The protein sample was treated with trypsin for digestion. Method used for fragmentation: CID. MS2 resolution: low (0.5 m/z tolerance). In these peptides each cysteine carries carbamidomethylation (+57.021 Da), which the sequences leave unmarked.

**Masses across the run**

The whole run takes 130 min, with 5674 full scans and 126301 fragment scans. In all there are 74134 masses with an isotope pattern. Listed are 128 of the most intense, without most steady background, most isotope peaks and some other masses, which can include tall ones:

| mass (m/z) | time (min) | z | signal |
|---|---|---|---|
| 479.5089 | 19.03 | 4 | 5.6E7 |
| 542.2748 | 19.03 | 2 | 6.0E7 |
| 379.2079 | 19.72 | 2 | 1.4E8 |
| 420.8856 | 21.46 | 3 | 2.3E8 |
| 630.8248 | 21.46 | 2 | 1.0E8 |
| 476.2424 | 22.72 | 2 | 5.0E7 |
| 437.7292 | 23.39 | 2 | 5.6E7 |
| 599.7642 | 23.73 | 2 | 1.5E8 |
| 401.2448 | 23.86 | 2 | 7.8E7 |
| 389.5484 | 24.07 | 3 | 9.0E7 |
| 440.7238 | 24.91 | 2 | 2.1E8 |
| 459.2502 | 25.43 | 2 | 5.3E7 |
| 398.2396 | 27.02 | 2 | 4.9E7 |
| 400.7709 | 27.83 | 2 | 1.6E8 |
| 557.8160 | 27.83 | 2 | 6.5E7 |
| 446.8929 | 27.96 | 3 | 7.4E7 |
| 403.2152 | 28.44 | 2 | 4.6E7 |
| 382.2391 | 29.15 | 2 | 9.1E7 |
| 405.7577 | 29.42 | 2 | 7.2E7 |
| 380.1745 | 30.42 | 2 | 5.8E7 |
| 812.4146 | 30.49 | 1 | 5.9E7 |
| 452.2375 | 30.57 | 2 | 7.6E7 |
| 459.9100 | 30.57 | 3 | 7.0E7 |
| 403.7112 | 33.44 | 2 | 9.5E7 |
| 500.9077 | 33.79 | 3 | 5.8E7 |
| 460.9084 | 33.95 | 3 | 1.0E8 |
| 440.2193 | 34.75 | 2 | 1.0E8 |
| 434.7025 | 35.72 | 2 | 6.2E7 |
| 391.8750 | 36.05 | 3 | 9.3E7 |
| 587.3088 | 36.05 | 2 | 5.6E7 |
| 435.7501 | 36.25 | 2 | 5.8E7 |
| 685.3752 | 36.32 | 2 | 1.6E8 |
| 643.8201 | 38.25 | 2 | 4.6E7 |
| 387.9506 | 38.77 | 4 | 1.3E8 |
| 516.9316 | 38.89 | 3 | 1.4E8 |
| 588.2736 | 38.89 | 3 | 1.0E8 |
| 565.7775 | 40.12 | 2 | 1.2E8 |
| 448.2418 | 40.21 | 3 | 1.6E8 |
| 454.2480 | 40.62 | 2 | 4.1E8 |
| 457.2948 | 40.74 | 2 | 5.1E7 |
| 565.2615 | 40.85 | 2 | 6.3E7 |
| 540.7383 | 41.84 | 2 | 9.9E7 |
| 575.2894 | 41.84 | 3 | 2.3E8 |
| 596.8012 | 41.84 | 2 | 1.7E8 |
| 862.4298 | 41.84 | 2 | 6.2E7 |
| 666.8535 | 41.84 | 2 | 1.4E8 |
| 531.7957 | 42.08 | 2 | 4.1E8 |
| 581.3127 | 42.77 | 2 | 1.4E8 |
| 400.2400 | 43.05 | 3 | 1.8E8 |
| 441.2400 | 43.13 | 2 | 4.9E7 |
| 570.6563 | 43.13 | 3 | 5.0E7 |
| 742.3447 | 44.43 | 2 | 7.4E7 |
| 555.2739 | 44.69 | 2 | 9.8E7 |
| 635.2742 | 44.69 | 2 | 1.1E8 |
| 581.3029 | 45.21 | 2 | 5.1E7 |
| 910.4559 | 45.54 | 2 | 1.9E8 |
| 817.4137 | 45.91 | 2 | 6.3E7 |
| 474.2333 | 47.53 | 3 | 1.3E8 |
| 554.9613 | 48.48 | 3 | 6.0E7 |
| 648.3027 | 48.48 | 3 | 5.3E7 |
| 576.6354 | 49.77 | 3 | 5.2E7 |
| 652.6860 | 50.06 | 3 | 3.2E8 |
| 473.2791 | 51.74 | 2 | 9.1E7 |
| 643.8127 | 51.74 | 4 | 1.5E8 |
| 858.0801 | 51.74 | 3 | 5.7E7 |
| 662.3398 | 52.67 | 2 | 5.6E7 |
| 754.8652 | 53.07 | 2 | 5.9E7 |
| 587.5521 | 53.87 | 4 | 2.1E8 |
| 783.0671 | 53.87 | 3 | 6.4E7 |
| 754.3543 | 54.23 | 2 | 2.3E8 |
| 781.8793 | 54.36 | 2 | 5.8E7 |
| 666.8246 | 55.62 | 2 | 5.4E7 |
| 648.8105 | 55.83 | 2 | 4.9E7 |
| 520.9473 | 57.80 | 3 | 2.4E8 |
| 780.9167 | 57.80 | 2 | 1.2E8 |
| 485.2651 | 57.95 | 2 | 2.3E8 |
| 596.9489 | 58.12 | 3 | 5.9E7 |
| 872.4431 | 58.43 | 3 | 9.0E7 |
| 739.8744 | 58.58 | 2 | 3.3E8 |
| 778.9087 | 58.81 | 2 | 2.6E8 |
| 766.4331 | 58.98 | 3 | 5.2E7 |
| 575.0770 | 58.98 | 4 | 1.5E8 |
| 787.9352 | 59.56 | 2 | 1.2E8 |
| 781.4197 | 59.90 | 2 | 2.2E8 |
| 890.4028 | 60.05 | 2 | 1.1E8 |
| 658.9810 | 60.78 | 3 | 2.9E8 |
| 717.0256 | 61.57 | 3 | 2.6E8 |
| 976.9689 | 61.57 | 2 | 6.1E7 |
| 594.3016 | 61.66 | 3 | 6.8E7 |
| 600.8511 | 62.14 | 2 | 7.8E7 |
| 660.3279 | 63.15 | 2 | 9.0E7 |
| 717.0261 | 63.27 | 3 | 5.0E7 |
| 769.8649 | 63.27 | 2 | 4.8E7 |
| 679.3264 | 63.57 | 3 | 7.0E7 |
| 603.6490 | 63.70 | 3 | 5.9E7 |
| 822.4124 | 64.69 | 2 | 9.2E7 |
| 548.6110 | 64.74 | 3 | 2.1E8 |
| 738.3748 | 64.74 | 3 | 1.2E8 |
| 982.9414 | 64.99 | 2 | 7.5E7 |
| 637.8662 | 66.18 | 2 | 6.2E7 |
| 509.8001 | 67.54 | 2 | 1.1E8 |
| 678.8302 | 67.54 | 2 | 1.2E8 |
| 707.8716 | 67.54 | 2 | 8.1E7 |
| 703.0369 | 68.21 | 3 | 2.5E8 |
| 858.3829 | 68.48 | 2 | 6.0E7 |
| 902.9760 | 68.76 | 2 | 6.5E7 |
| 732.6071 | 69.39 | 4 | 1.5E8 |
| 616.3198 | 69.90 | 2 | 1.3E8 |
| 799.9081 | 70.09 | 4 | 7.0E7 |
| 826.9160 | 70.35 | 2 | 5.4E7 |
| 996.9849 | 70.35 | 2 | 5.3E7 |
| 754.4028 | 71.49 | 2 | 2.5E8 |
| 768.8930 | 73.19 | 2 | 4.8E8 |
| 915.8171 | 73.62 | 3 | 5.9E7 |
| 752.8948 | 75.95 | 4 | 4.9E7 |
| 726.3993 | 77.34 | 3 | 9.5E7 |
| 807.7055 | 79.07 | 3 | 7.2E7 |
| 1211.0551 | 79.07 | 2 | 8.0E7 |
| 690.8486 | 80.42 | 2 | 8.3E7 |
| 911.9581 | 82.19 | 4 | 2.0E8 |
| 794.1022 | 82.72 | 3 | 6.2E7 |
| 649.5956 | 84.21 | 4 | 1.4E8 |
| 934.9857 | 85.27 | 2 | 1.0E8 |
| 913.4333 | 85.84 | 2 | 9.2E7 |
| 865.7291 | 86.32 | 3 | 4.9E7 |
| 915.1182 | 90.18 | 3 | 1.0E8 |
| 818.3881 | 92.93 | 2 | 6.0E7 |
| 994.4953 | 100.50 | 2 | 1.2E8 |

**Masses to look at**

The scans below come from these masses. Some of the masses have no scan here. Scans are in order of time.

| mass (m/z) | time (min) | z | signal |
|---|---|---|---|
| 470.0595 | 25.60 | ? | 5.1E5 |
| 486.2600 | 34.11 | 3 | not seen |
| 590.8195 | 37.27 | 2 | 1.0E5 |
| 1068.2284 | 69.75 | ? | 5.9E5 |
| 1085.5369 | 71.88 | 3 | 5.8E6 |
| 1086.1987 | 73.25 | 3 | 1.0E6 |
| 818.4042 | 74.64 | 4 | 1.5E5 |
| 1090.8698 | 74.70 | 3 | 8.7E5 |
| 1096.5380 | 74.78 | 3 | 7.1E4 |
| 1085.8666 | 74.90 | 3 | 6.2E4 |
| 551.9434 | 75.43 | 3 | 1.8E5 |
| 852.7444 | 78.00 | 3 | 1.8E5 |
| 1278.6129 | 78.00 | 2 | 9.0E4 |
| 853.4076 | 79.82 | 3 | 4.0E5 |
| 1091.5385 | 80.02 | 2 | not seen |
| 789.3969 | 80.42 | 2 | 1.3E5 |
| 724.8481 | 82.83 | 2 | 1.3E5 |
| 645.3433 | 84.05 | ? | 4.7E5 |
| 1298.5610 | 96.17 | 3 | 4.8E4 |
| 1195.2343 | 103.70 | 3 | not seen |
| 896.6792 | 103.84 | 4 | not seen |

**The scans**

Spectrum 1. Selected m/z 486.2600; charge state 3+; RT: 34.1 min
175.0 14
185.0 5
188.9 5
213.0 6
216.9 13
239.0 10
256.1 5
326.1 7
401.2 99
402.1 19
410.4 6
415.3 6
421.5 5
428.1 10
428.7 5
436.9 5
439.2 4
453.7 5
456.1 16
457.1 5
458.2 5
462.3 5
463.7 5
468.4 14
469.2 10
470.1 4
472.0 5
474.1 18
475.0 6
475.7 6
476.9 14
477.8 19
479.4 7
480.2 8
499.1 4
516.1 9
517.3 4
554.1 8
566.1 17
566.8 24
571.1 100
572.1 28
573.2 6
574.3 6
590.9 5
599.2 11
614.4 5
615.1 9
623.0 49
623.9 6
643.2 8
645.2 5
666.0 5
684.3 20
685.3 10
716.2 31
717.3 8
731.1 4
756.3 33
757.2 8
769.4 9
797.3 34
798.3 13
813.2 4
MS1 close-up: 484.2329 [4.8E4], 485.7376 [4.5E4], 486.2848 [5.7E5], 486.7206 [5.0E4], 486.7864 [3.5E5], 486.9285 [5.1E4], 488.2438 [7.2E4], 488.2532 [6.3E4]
Peak annotations:
- 175.0: y1
- 566.8: y10++
- 615.1: y11++
- 326.1: b3
- 769.4: b7
Putative IDs:
1. DLPSKLDPLESSR (90%)

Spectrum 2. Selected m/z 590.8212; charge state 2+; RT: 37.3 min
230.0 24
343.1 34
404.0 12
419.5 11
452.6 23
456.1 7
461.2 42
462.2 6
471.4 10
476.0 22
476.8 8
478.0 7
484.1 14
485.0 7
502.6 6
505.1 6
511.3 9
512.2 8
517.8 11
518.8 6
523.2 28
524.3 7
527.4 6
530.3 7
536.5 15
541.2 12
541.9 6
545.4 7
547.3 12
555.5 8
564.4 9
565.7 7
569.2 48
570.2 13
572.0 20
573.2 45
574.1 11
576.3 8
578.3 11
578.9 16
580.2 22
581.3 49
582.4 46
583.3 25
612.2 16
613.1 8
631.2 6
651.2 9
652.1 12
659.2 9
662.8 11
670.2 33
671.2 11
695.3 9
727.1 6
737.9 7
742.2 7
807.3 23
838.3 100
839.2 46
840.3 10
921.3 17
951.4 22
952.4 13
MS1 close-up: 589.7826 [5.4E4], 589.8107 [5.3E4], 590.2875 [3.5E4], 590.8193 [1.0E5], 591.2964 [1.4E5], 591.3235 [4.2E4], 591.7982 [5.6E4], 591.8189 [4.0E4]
Peak annotations:
- 569.2: y5
- 951.4: y9
- 230.0: b2
- 541.2: b5
- 612.2: b6
- 523.2: b5-H2O
- 343.1: y3 or b3
- 838.3: y8 or b8
- 570.2: y5 isotope
- 613.1: b6 isotope
- 952.4: y9 isotope
Putative IDs:
1. TQLPTAPEAPR (95%)

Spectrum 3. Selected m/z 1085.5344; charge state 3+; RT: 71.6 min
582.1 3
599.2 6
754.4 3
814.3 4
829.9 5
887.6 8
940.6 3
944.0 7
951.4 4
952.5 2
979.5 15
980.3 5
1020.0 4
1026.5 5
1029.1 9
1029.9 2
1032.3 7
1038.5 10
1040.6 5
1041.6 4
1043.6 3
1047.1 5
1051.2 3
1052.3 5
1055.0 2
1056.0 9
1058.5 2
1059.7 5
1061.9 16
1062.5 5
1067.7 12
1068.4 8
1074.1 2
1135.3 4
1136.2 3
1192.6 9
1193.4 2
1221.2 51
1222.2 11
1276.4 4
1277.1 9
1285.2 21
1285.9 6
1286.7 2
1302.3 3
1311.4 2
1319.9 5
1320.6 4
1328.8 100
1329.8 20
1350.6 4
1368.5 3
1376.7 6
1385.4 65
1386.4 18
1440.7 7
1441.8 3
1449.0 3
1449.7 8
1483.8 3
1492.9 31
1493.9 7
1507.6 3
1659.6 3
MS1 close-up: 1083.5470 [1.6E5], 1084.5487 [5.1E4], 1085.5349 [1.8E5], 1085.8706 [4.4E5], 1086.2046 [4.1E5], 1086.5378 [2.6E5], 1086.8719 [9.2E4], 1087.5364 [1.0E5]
Peak annotations:
- 940.6: y8
- 829.9: y15++
- 887.6: y16++
- 944.0: y17++
- 979.5: y18++
- 1029.1: y19++
- 1135.3: y21++
- 1192.6: y22++
- 1221.2: y23++
- 1285.2: y24++
- 1328.8: y25++
- 1385.4: y26++
- 1492.9: y28++
- 1038.5: y29+++
- 1061.9: y30+++
- 599.2: b6
- 814.3: b8
- 1277.1: b25++
- 1056.0: y30-H2O+++
Putative IDs:
1. AAQSQLSQGDLVVAIDGVNTDTMTHLEAQNK (99%)

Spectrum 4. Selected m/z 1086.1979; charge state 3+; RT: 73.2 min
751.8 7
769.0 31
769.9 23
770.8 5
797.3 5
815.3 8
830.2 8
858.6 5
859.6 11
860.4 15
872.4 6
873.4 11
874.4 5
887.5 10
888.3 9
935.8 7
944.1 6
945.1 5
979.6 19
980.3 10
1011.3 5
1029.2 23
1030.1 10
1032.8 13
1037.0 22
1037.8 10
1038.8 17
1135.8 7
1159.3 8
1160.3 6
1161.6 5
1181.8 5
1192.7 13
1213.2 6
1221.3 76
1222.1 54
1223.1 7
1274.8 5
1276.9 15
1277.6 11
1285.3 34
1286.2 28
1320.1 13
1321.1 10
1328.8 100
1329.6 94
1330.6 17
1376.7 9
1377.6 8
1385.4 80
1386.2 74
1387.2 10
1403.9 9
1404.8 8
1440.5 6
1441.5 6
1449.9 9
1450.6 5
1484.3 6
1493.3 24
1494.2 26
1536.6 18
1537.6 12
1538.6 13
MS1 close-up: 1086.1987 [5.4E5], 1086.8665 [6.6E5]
Peak annotations:
- 830.2: y15++
- 887.5: y16++
- 944.1: y17++
- 979.6: y18++
- 1029.2: y19++
- 1192.7: y22++
- 1221.3: y23++
- 1285.3: y24++
- 1328.8: y25++
- 1385.4: y26++
- 1038.8: y29+++
- 815.3: b8
- 872.4: b9
Putative IDs:
1. AAQ(deam)SQLSQGDLVVAIDGVNTDTMTHLEAQNK picked at isotope +1 (75%)
2. AAQSQLSQGDLVVAIDGVN(deam)TDTMTHLEAQNK picked at isotope +1 (5%)

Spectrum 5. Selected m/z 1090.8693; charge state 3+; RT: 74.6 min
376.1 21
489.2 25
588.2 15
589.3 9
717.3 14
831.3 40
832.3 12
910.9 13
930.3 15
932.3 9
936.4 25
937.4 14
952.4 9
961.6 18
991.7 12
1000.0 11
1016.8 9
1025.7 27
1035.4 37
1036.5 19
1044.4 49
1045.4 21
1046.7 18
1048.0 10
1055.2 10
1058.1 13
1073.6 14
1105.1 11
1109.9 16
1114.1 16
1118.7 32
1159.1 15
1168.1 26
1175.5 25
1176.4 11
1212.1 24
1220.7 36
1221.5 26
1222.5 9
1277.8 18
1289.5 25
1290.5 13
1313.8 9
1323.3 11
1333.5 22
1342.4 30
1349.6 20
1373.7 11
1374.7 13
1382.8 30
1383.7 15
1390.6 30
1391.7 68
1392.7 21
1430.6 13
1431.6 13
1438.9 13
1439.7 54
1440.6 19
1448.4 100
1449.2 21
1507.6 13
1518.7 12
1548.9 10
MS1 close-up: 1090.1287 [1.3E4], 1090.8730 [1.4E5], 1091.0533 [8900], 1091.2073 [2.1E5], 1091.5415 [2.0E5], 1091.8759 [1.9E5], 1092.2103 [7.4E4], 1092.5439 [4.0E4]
Peak annotations:
- 376.1: y3
- 489.2: y4
- 588.2: y5
- 717.3: y6
- 831.3: y7
- 930.3: y8
- 1044.4: y9
- 1175.5: y10
- 1289.5: y11
- 1390.6: y12
- 1518.7: y13
- 910.9: y17++
- 961.6: y18++
- 1025.7: y19++
- 1118.7: y20++
- 1168.1: y21++
- 936.4: b8
- 1035.4: b9
- 1349.6: b11
- 1507.6: b13
- 991.7: b18++
- 1114.1: b20++
- 1220.7: b22++
- 1277.8: b23++
- 1342.4: b24++
- 1391.7: b25++
- 1448.4: b26++
- 1548.9: b28++
- 1159.1: y21-H2O++
- 1105.1: b20-H2O++
- 1382.8: b25-H2O++
- 1439.7: b26-NH3++ or b26-H2O++
- 832.3: y7 isotope
- 937.4: b8 isotope
- 1036.5: b9 isotope
- 1045.4: y9 isotope
- 1176.4: y10 isotope
- 1290.5: y11 isotope
Putative IDs:
1. LNDHFPLVVWQTGSGTQTNMNVNEVISNR (99%)

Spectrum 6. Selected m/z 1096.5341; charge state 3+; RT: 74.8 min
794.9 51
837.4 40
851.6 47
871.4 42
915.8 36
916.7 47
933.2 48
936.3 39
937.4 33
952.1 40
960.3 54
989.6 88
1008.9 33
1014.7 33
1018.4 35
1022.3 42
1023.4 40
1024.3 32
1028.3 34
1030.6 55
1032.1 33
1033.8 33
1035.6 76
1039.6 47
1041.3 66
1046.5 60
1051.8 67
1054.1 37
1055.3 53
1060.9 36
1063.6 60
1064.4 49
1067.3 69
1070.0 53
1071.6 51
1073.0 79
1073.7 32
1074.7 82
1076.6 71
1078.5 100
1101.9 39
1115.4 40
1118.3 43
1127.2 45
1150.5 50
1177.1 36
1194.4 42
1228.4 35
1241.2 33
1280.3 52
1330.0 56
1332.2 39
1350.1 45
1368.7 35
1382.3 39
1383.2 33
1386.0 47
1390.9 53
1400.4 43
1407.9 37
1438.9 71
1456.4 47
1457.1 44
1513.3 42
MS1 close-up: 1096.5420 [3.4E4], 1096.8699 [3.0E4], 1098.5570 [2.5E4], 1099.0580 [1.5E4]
Peak annotations:
- 1127.2: y20++
- 837.4: b7
- 1035.6: b9
- 1400.4: b25++
Putative IDs:
1. LNDHFPLVVWQTGSGTQTNM(ox)NVN(deam)EVISNR (25%)
2. LNDHFPLVVWQTGSGTQTNM(ox)NVNEVISN(deam)R (15%)
3. LNDHFPLVVWQTGSGTQTNM(ox)N(deam)VNEVISNR (10%)
4. LNDHFPLVVWQTGSGTQTNM(ox)NVNEVISNR picked at isotope +1 (5%)

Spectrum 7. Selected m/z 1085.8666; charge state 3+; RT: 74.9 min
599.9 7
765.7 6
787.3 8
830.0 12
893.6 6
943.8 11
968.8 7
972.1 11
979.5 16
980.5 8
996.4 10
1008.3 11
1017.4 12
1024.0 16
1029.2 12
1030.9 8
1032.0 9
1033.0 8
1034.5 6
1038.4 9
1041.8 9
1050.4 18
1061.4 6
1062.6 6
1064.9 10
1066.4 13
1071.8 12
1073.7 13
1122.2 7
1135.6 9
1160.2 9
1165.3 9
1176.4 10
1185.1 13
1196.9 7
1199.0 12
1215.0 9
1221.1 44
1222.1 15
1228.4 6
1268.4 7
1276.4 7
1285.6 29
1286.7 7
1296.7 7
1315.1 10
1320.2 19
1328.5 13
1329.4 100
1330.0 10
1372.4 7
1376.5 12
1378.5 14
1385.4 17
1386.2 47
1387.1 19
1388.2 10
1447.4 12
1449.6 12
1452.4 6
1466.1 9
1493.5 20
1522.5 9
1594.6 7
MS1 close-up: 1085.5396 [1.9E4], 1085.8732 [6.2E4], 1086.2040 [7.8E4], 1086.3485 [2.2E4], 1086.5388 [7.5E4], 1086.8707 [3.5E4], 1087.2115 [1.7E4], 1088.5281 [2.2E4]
Peak annotations:
- 1071.8: y9
- 830.0: y15++
- 943.8: y17++
- 979.5: y18++
- 1029.2: y19++
- 1221.1: y23++
- 1285.6: y24++
- 1329.4: y25++
- 1386.2: y26++
- 1449.6: y27++
- 1493.5: y28++
Putative IDs:
1. AAQSQLSQ(deam)GDLVVAIDGVNTDTMTHLEAQNK (30%)
2. AAQSQLSQGDLVVAIDGVNTDTMTHLEAQNK picked at isotope +1 (25%)
3. AAQSQ(deam)LSQGDLVVAIDGVNTDTMTHLEAQNK (15%)

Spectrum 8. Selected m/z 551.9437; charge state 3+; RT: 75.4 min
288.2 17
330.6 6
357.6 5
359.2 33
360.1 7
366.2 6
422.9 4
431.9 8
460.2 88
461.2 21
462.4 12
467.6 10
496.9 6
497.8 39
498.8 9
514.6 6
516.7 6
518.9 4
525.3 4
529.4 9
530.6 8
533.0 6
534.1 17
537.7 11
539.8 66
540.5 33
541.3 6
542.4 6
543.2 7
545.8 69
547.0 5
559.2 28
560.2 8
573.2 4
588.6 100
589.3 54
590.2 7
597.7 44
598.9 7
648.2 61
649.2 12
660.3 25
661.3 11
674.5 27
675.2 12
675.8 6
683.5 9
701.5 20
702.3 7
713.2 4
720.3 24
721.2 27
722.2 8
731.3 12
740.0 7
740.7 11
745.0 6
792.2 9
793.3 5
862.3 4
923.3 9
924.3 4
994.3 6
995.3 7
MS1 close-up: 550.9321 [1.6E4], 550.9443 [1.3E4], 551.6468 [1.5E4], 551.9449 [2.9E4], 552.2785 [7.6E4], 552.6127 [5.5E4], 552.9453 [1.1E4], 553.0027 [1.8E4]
Peak annotations:
- 288.2: y2
- 359.2: y3
- 460.2: y4
- 559.2: y5
- 660.3: y6
- 330.6: y6++
- 731.3: y7
- 366.2: y7++
- 862.3: y8
- 431.9: y8++
- 467.6: y9++
- 721.2: b6
- 792.2: b7
- 923.3: b8
- 994.3: b9
- 497.8: b9++
- 597.7: b11++
- 648.2: b12++
- 740.7: b14++
- 701.5: y13-H2O++
- 588.6: y11++ or b11-H2O++
- 545.8: precursor-H2O+++
- 360.1: y3 isotope
- 461.2: y4 isotope
- 560.2: y5 isotope
- 661.3: y6 isotope
- 722.2: b6 isotope
- 793.3: b7 isotope
- 924.3: b8 isotope
Putative IDs:
1. FSN(deam)EEIAMATVTALR (75%)

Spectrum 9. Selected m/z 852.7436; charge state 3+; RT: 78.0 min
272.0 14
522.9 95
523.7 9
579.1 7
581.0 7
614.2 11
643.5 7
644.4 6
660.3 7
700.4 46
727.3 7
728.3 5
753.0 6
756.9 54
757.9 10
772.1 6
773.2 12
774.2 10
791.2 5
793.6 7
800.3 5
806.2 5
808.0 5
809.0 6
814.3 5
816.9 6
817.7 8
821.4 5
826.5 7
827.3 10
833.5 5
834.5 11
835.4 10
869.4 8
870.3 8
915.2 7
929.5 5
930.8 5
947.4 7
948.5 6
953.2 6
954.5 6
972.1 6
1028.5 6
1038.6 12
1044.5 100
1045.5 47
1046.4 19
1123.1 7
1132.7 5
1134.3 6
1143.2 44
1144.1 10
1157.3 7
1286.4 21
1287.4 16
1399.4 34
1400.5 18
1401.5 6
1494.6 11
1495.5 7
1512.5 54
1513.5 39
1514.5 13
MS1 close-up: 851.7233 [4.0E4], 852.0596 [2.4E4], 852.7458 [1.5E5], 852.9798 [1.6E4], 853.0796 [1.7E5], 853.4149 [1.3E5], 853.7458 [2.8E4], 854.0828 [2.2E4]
Peak annotations:
- 272.0: y2
- 614.2: y5
- 727.3: y6
- 947.4: y8
- 1044.5: y9
- 522.9: y9++
- 579.1: y10++
- 870.3: b10
- 1286.4: b14
- 1399.4: b15
- 700.4: b15++
- 1512.5: b16
- 756.9: b16++
- 972.1: b20++
- 1143.2: b23++
- 1494.6: b16-H2O
- 1045.5: y9 isotope
- 1287.4: b14 isotope
- 1400.5: b15 isotope
- 1513.5: b16 isotope
Putative IDs:
1. AGAGEVNGDVGDEDLLPGYLNDIPR (90%)

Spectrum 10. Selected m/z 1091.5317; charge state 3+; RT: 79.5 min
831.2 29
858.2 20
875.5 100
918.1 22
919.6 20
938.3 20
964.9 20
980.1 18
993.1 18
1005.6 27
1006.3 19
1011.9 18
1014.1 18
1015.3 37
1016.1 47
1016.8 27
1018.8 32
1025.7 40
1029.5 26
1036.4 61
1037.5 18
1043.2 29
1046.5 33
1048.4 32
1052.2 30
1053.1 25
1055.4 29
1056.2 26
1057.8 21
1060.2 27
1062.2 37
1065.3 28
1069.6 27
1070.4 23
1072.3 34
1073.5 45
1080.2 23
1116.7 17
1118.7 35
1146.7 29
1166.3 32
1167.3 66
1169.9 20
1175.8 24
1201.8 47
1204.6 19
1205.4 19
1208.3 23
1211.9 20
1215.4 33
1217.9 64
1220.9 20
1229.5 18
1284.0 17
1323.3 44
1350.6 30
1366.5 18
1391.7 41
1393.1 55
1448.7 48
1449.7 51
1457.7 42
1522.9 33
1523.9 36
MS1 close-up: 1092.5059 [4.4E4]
Peak annotations:
- 1175.8: y10
- 1391.7: y12
- 1217.9: y22++
- 1323.3: y24++
- 1522.9: y27++
- 1448.7: b26++
- 1204.6: b10-NH3
Putative IDs:
1. LNDHFPLVVWQTGSGTQTN(deam)MNVNEVISNR picked at isotope +1 (25%)
2. LN(deam)DHFPLVVWQTGSGTQTNMNVNEVISNR picked at isotope +1 (20%)

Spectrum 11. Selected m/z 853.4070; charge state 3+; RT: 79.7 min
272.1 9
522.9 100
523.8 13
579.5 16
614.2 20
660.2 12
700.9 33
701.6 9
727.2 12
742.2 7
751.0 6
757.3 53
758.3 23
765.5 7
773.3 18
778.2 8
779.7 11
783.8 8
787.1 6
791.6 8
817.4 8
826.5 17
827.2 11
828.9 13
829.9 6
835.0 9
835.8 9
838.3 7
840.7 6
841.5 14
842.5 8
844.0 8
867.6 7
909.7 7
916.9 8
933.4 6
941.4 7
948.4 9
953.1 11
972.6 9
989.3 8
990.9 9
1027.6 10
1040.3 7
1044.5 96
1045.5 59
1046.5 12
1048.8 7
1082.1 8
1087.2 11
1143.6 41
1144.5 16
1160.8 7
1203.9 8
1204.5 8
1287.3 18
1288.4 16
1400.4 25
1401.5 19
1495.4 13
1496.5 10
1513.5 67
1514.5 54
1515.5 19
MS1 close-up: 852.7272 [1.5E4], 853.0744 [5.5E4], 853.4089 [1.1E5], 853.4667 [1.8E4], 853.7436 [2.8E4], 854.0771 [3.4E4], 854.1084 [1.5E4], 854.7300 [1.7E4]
Peak annotations:
- 272.1: y2
- 614.2: y5
- 727.2: y6
- 1044.5: y9
- 522.9: y9++
- 844.0: y15++
- 1287.3: b14
- 1400.4: b15
- 700.9: b15++
- 1513.5: b16
- 757.3: b16++
- 972.6: b20++
- 1087.2: b22++
- 1143.6: b23++
- 1045.5: y9 isotope
- 1288.4: b14 isotope
- 1401.5: b15 isotope
- 1514.5: b16 isotope
Putative IDs:
1. AGAGEVN(deam)GDVGDEDLLPGYLNDIPR picked at isotope +1 (90%)

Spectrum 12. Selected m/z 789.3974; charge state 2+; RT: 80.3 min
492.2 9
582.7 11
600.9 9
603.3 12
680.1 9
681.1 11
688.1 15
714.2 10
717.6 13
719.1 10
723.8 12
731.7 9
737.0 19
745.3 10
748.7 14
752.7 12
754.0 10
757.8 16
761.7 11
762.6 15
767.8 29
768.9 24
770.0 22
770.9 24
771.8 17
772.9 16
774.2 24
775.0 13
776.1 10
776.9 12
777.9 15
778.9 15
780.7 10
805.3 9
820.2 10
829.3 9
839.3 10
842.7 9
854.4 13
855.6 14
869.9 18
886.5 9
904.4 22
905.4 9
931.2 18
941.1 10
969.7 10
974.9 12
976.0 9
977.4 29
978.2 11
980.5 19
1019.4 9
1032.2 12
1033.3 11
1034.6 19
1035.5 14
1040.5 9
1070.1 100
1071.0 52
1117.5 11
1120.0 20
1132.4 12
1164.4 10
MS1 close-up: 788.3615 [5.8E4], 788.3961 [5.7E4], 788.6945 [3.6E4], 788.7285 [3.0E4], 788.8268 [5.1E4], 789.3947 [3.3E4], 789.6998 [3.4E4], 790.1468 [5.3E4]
Peak annotations:
- 603.3: y5
- 904.4: y8
- 780.7: precursor-H2O++
- 905.4: y8 isotope
Putative IDs:
1. VVESMQSTLDAEIR (35%)
2. DIDGLSATMKEQ(deam)LR (10%)

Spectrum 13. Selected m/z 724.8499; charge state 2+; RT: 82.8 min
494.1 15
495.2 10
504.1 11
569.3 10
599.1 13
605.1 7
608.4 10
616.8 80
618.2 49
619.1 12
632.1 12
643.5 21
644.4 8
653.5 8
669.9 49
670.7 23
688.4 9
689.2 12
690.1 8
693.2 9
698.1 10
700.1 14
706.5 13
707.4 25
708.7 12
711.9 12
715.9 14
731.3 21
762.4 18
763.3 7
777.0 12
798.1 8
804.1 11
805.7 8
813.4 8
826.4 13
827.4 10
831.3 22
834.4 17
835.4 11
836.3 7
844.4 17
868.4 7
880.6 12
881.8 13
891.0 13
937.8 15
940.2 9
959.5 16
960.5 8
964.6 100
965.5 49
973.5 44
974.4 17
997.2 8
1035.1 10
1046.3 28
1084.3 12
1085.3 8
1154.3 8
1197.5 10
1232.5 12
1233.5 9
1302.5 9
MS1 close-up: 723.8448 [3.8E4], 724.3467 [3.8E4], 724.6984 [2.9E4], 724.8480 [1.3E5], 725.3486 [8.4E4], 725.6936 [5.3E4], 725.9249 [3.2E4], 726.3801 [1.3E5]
Peak annotations:
- 504.1: y4
- 618.2: y5
- 731.3: y6
- 844.4: y7
- 959.5: y8
- 1046.3: y9
- 1232.5: y10
- 616.8: y10++
- 605.1: b5
- 831.3: b7
- 1302.5: b11
- 813.4: b7-H2O
- 715.9: precursor-H2O++
- 619.1: y5 isotope
- 960.5: y8 isotope
- 1233.5: y10 isotope
Putative IDs:
1. SEWSDLLNDLQ(deam)K (80%)
2. SEWSDLLN(deam)DLQK (15%)

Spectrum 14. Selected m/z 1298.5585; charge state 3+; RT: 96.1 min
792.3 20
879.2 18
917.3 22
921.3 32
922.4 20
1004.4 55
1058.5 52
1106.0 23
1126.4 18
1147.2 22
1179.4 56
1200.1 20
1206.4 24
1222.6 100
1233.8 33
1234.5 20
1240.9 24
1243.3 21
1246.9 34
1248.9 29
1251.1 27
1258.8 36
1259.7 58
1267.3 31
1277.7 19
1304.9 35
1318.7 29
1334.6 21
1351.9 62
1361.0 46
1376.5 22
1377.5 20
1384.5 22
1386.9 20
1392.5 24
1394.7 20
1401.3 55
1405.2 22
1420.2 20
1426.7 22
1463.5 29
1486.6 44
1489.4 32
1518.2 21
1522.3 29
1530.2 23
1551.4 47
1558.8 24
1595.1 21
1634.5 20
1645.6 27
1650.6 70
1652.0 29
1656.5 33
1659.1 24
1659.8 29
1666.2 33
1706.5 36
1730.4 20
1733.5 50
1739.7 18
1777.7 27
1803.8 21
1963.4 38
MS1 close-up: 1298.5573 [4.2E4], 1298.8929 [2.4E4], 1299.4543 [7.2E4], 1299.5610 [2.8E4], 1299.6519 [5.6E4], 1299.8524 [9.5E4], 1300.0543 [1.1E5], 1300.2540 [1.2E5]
Peak annotations:
- 792.3: y6
- 921.3: y7
- 1058.5: y8
- 1334.6: y10
- 1463.5: y11
- 1258.8: y19++
- 1401.3: y21++
- 1530.2: y23++
- 1595.1: y24++
- 1659.1: y25++
- 1179.4: y27+++
- 1222.6: y28+++
- 1376.5: b11
- 1486.6: b23++
- 1551.4: b24++
- 1318.7: y20-H2O++
- 922.4: y7 isotope
- 1377.5: b11 isotope
Putative IDs:
1. VEEAFEEEEFHEVQEYFEEEEFHEVEEFIR picked at isotope +1 (85%)

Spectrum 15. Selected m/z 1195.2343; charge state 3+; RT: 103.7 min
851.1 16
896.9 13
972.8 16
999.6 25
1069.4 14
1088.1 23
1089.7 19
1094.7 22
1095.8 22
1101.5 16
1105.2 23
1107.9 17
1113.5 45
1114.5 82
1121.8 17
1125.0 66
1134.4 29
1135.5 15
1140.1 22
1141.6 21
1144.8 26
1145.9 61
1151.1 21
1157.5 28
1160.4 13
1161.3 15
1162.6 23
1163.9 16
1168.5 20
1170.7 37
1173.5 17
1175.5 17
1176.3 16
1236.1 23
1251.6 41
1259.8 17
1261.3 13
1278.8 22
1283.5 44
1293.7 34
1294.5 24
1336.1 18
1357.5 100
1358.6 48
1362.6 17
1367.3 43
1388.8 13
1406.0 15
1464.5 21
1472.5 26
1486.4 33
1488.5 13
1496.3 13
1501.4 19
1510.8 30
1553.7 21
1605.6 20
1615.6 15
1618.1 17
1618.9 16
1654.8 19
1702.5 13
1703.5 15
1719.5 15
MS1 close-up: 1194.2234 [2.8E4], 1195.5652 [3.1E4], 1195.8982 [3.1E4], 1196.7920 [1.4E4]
Peak annotations:
- 1113.5: y10
- 1357.5: y12
- 1486.4: y13
- 1615.6: y14
- 1702.5: y15
- 1089.7: y20++
- 1145.9: y21++
- 1114.5: b21++
- 1236.1: b23++
- 1367.3: b25++
- 1553.7: b29++
- 1654.8: b31++
- 1719.5: b32++
- 1388.8: b13-H2O
- 1105.2: b21-H2O++
- 1162.6: b22++ or b11-H2O
- 1293.7: b12 or b24++
- 1358.6: y12 isotope
- 1703.5: y15 isotope
Putative IDs:
1. AMEDAHLDAILILGEAFASEEPFDFGTQSTTEK (90%)

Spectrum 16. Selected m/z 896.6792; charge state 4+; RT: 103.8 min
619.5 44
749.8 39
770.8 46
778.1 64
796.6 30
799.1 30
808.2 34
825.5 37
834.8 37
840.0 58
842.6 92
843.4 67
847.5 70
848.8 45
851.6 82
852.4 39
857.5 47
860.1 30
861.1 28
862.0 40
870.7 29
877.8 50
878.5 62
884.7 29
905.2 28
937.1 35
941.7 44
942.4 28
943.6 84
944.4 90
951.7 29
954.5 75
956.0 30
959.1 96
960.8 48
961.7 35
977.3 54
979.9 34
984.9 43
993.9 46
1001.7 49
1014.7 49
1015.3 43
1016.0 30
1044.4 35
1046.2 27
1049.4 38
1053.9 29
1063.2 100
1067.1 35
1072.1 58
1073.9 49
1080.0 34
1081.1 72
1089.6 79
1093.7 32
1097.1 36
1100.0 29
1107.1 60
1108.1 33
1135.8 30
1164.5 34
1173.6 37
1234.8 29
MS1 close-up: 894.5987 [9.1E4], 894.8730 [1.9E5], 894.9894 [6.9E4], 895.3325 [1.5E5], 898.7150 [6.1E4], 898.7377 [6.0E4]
Peak annotations:
- 1089.6: y20++
- 954.5: b9
- 941.7: b18++
Putative IDs:
1. AMEDAHLDAILILGEAFASEEPFDFGTQSTTEK (90%)

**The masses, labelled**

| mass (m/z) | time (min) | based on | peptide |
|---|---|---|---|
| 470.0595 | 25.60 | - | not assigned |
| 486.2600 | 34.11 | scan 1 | DLPSKLDPLESSR |
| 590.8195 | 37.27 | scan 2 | TQLPTAPEAPR |
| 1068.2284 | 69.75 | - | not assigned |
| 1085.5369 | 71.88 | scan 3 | AAQSQLSQGDLVVAIDGVNTDTMTHLEAQNK |
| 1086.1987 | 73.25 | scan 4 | AAQ(deam)SQLSQGDLVVAIDGVNTDTMTHLEAQNK picked at isotope +1 (uncertain) |
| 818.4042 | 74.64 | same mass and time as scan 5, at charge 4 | LNDHFPLVVWQTGSGTQTNMNVNEVISNR |
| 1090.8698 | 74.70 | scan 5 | LNDHFPLVVWQTGSGTQTNMNVNEVISNR |
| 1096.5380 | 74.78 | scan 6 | LNDHFPLVVWQTGSGTQTNM(ox)NVN(deam)EVISNR (only a guess) |
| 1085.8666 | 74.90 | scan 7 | AAQSQLSQ(deam)GDLVVAIDGVNTDTMTHLEAQNK (only a guess) |
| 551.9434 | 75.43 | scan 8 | FSN(deam)EEIAMATVTALR (uncertain) |
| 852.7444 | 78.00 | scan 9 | AGAGEVNGDVGDEDLLPGYLNDIPR |
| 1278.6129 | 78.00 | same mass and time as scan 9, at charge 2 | AGAGEVNGDVGDEDLLPGYLNDIPR |
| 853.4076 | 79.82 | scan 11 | AGAGEVN(deam)GDVGDEDLLPGYLNDIPR picked at isotope +1 |
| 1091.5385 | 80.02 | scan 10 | LNDHFPLVVWQTGSGTQTN(deam)MNVNEVISNR picked at isotope +1 (only a guess) |
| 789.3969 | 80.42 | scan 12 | VVESMQSTLDAEIR (only a guess) |
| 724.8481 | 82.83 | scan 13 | SEWSDLLNDLQ(deam)K (site uncertain) |
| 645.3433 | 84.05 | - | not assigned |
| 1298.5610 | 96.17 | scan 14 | VEEAFEEEEFHEVQEYFEEEEFHEVEEFIR picked at isotope +1 |
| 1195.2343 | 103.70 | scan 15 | AMEDAHLDAILILGEAFASEEPFDFGTQSTTEK |
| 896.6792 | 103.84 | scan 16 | AMEDAHLDAILILGEAFASEEPFDFGTQSTTEK |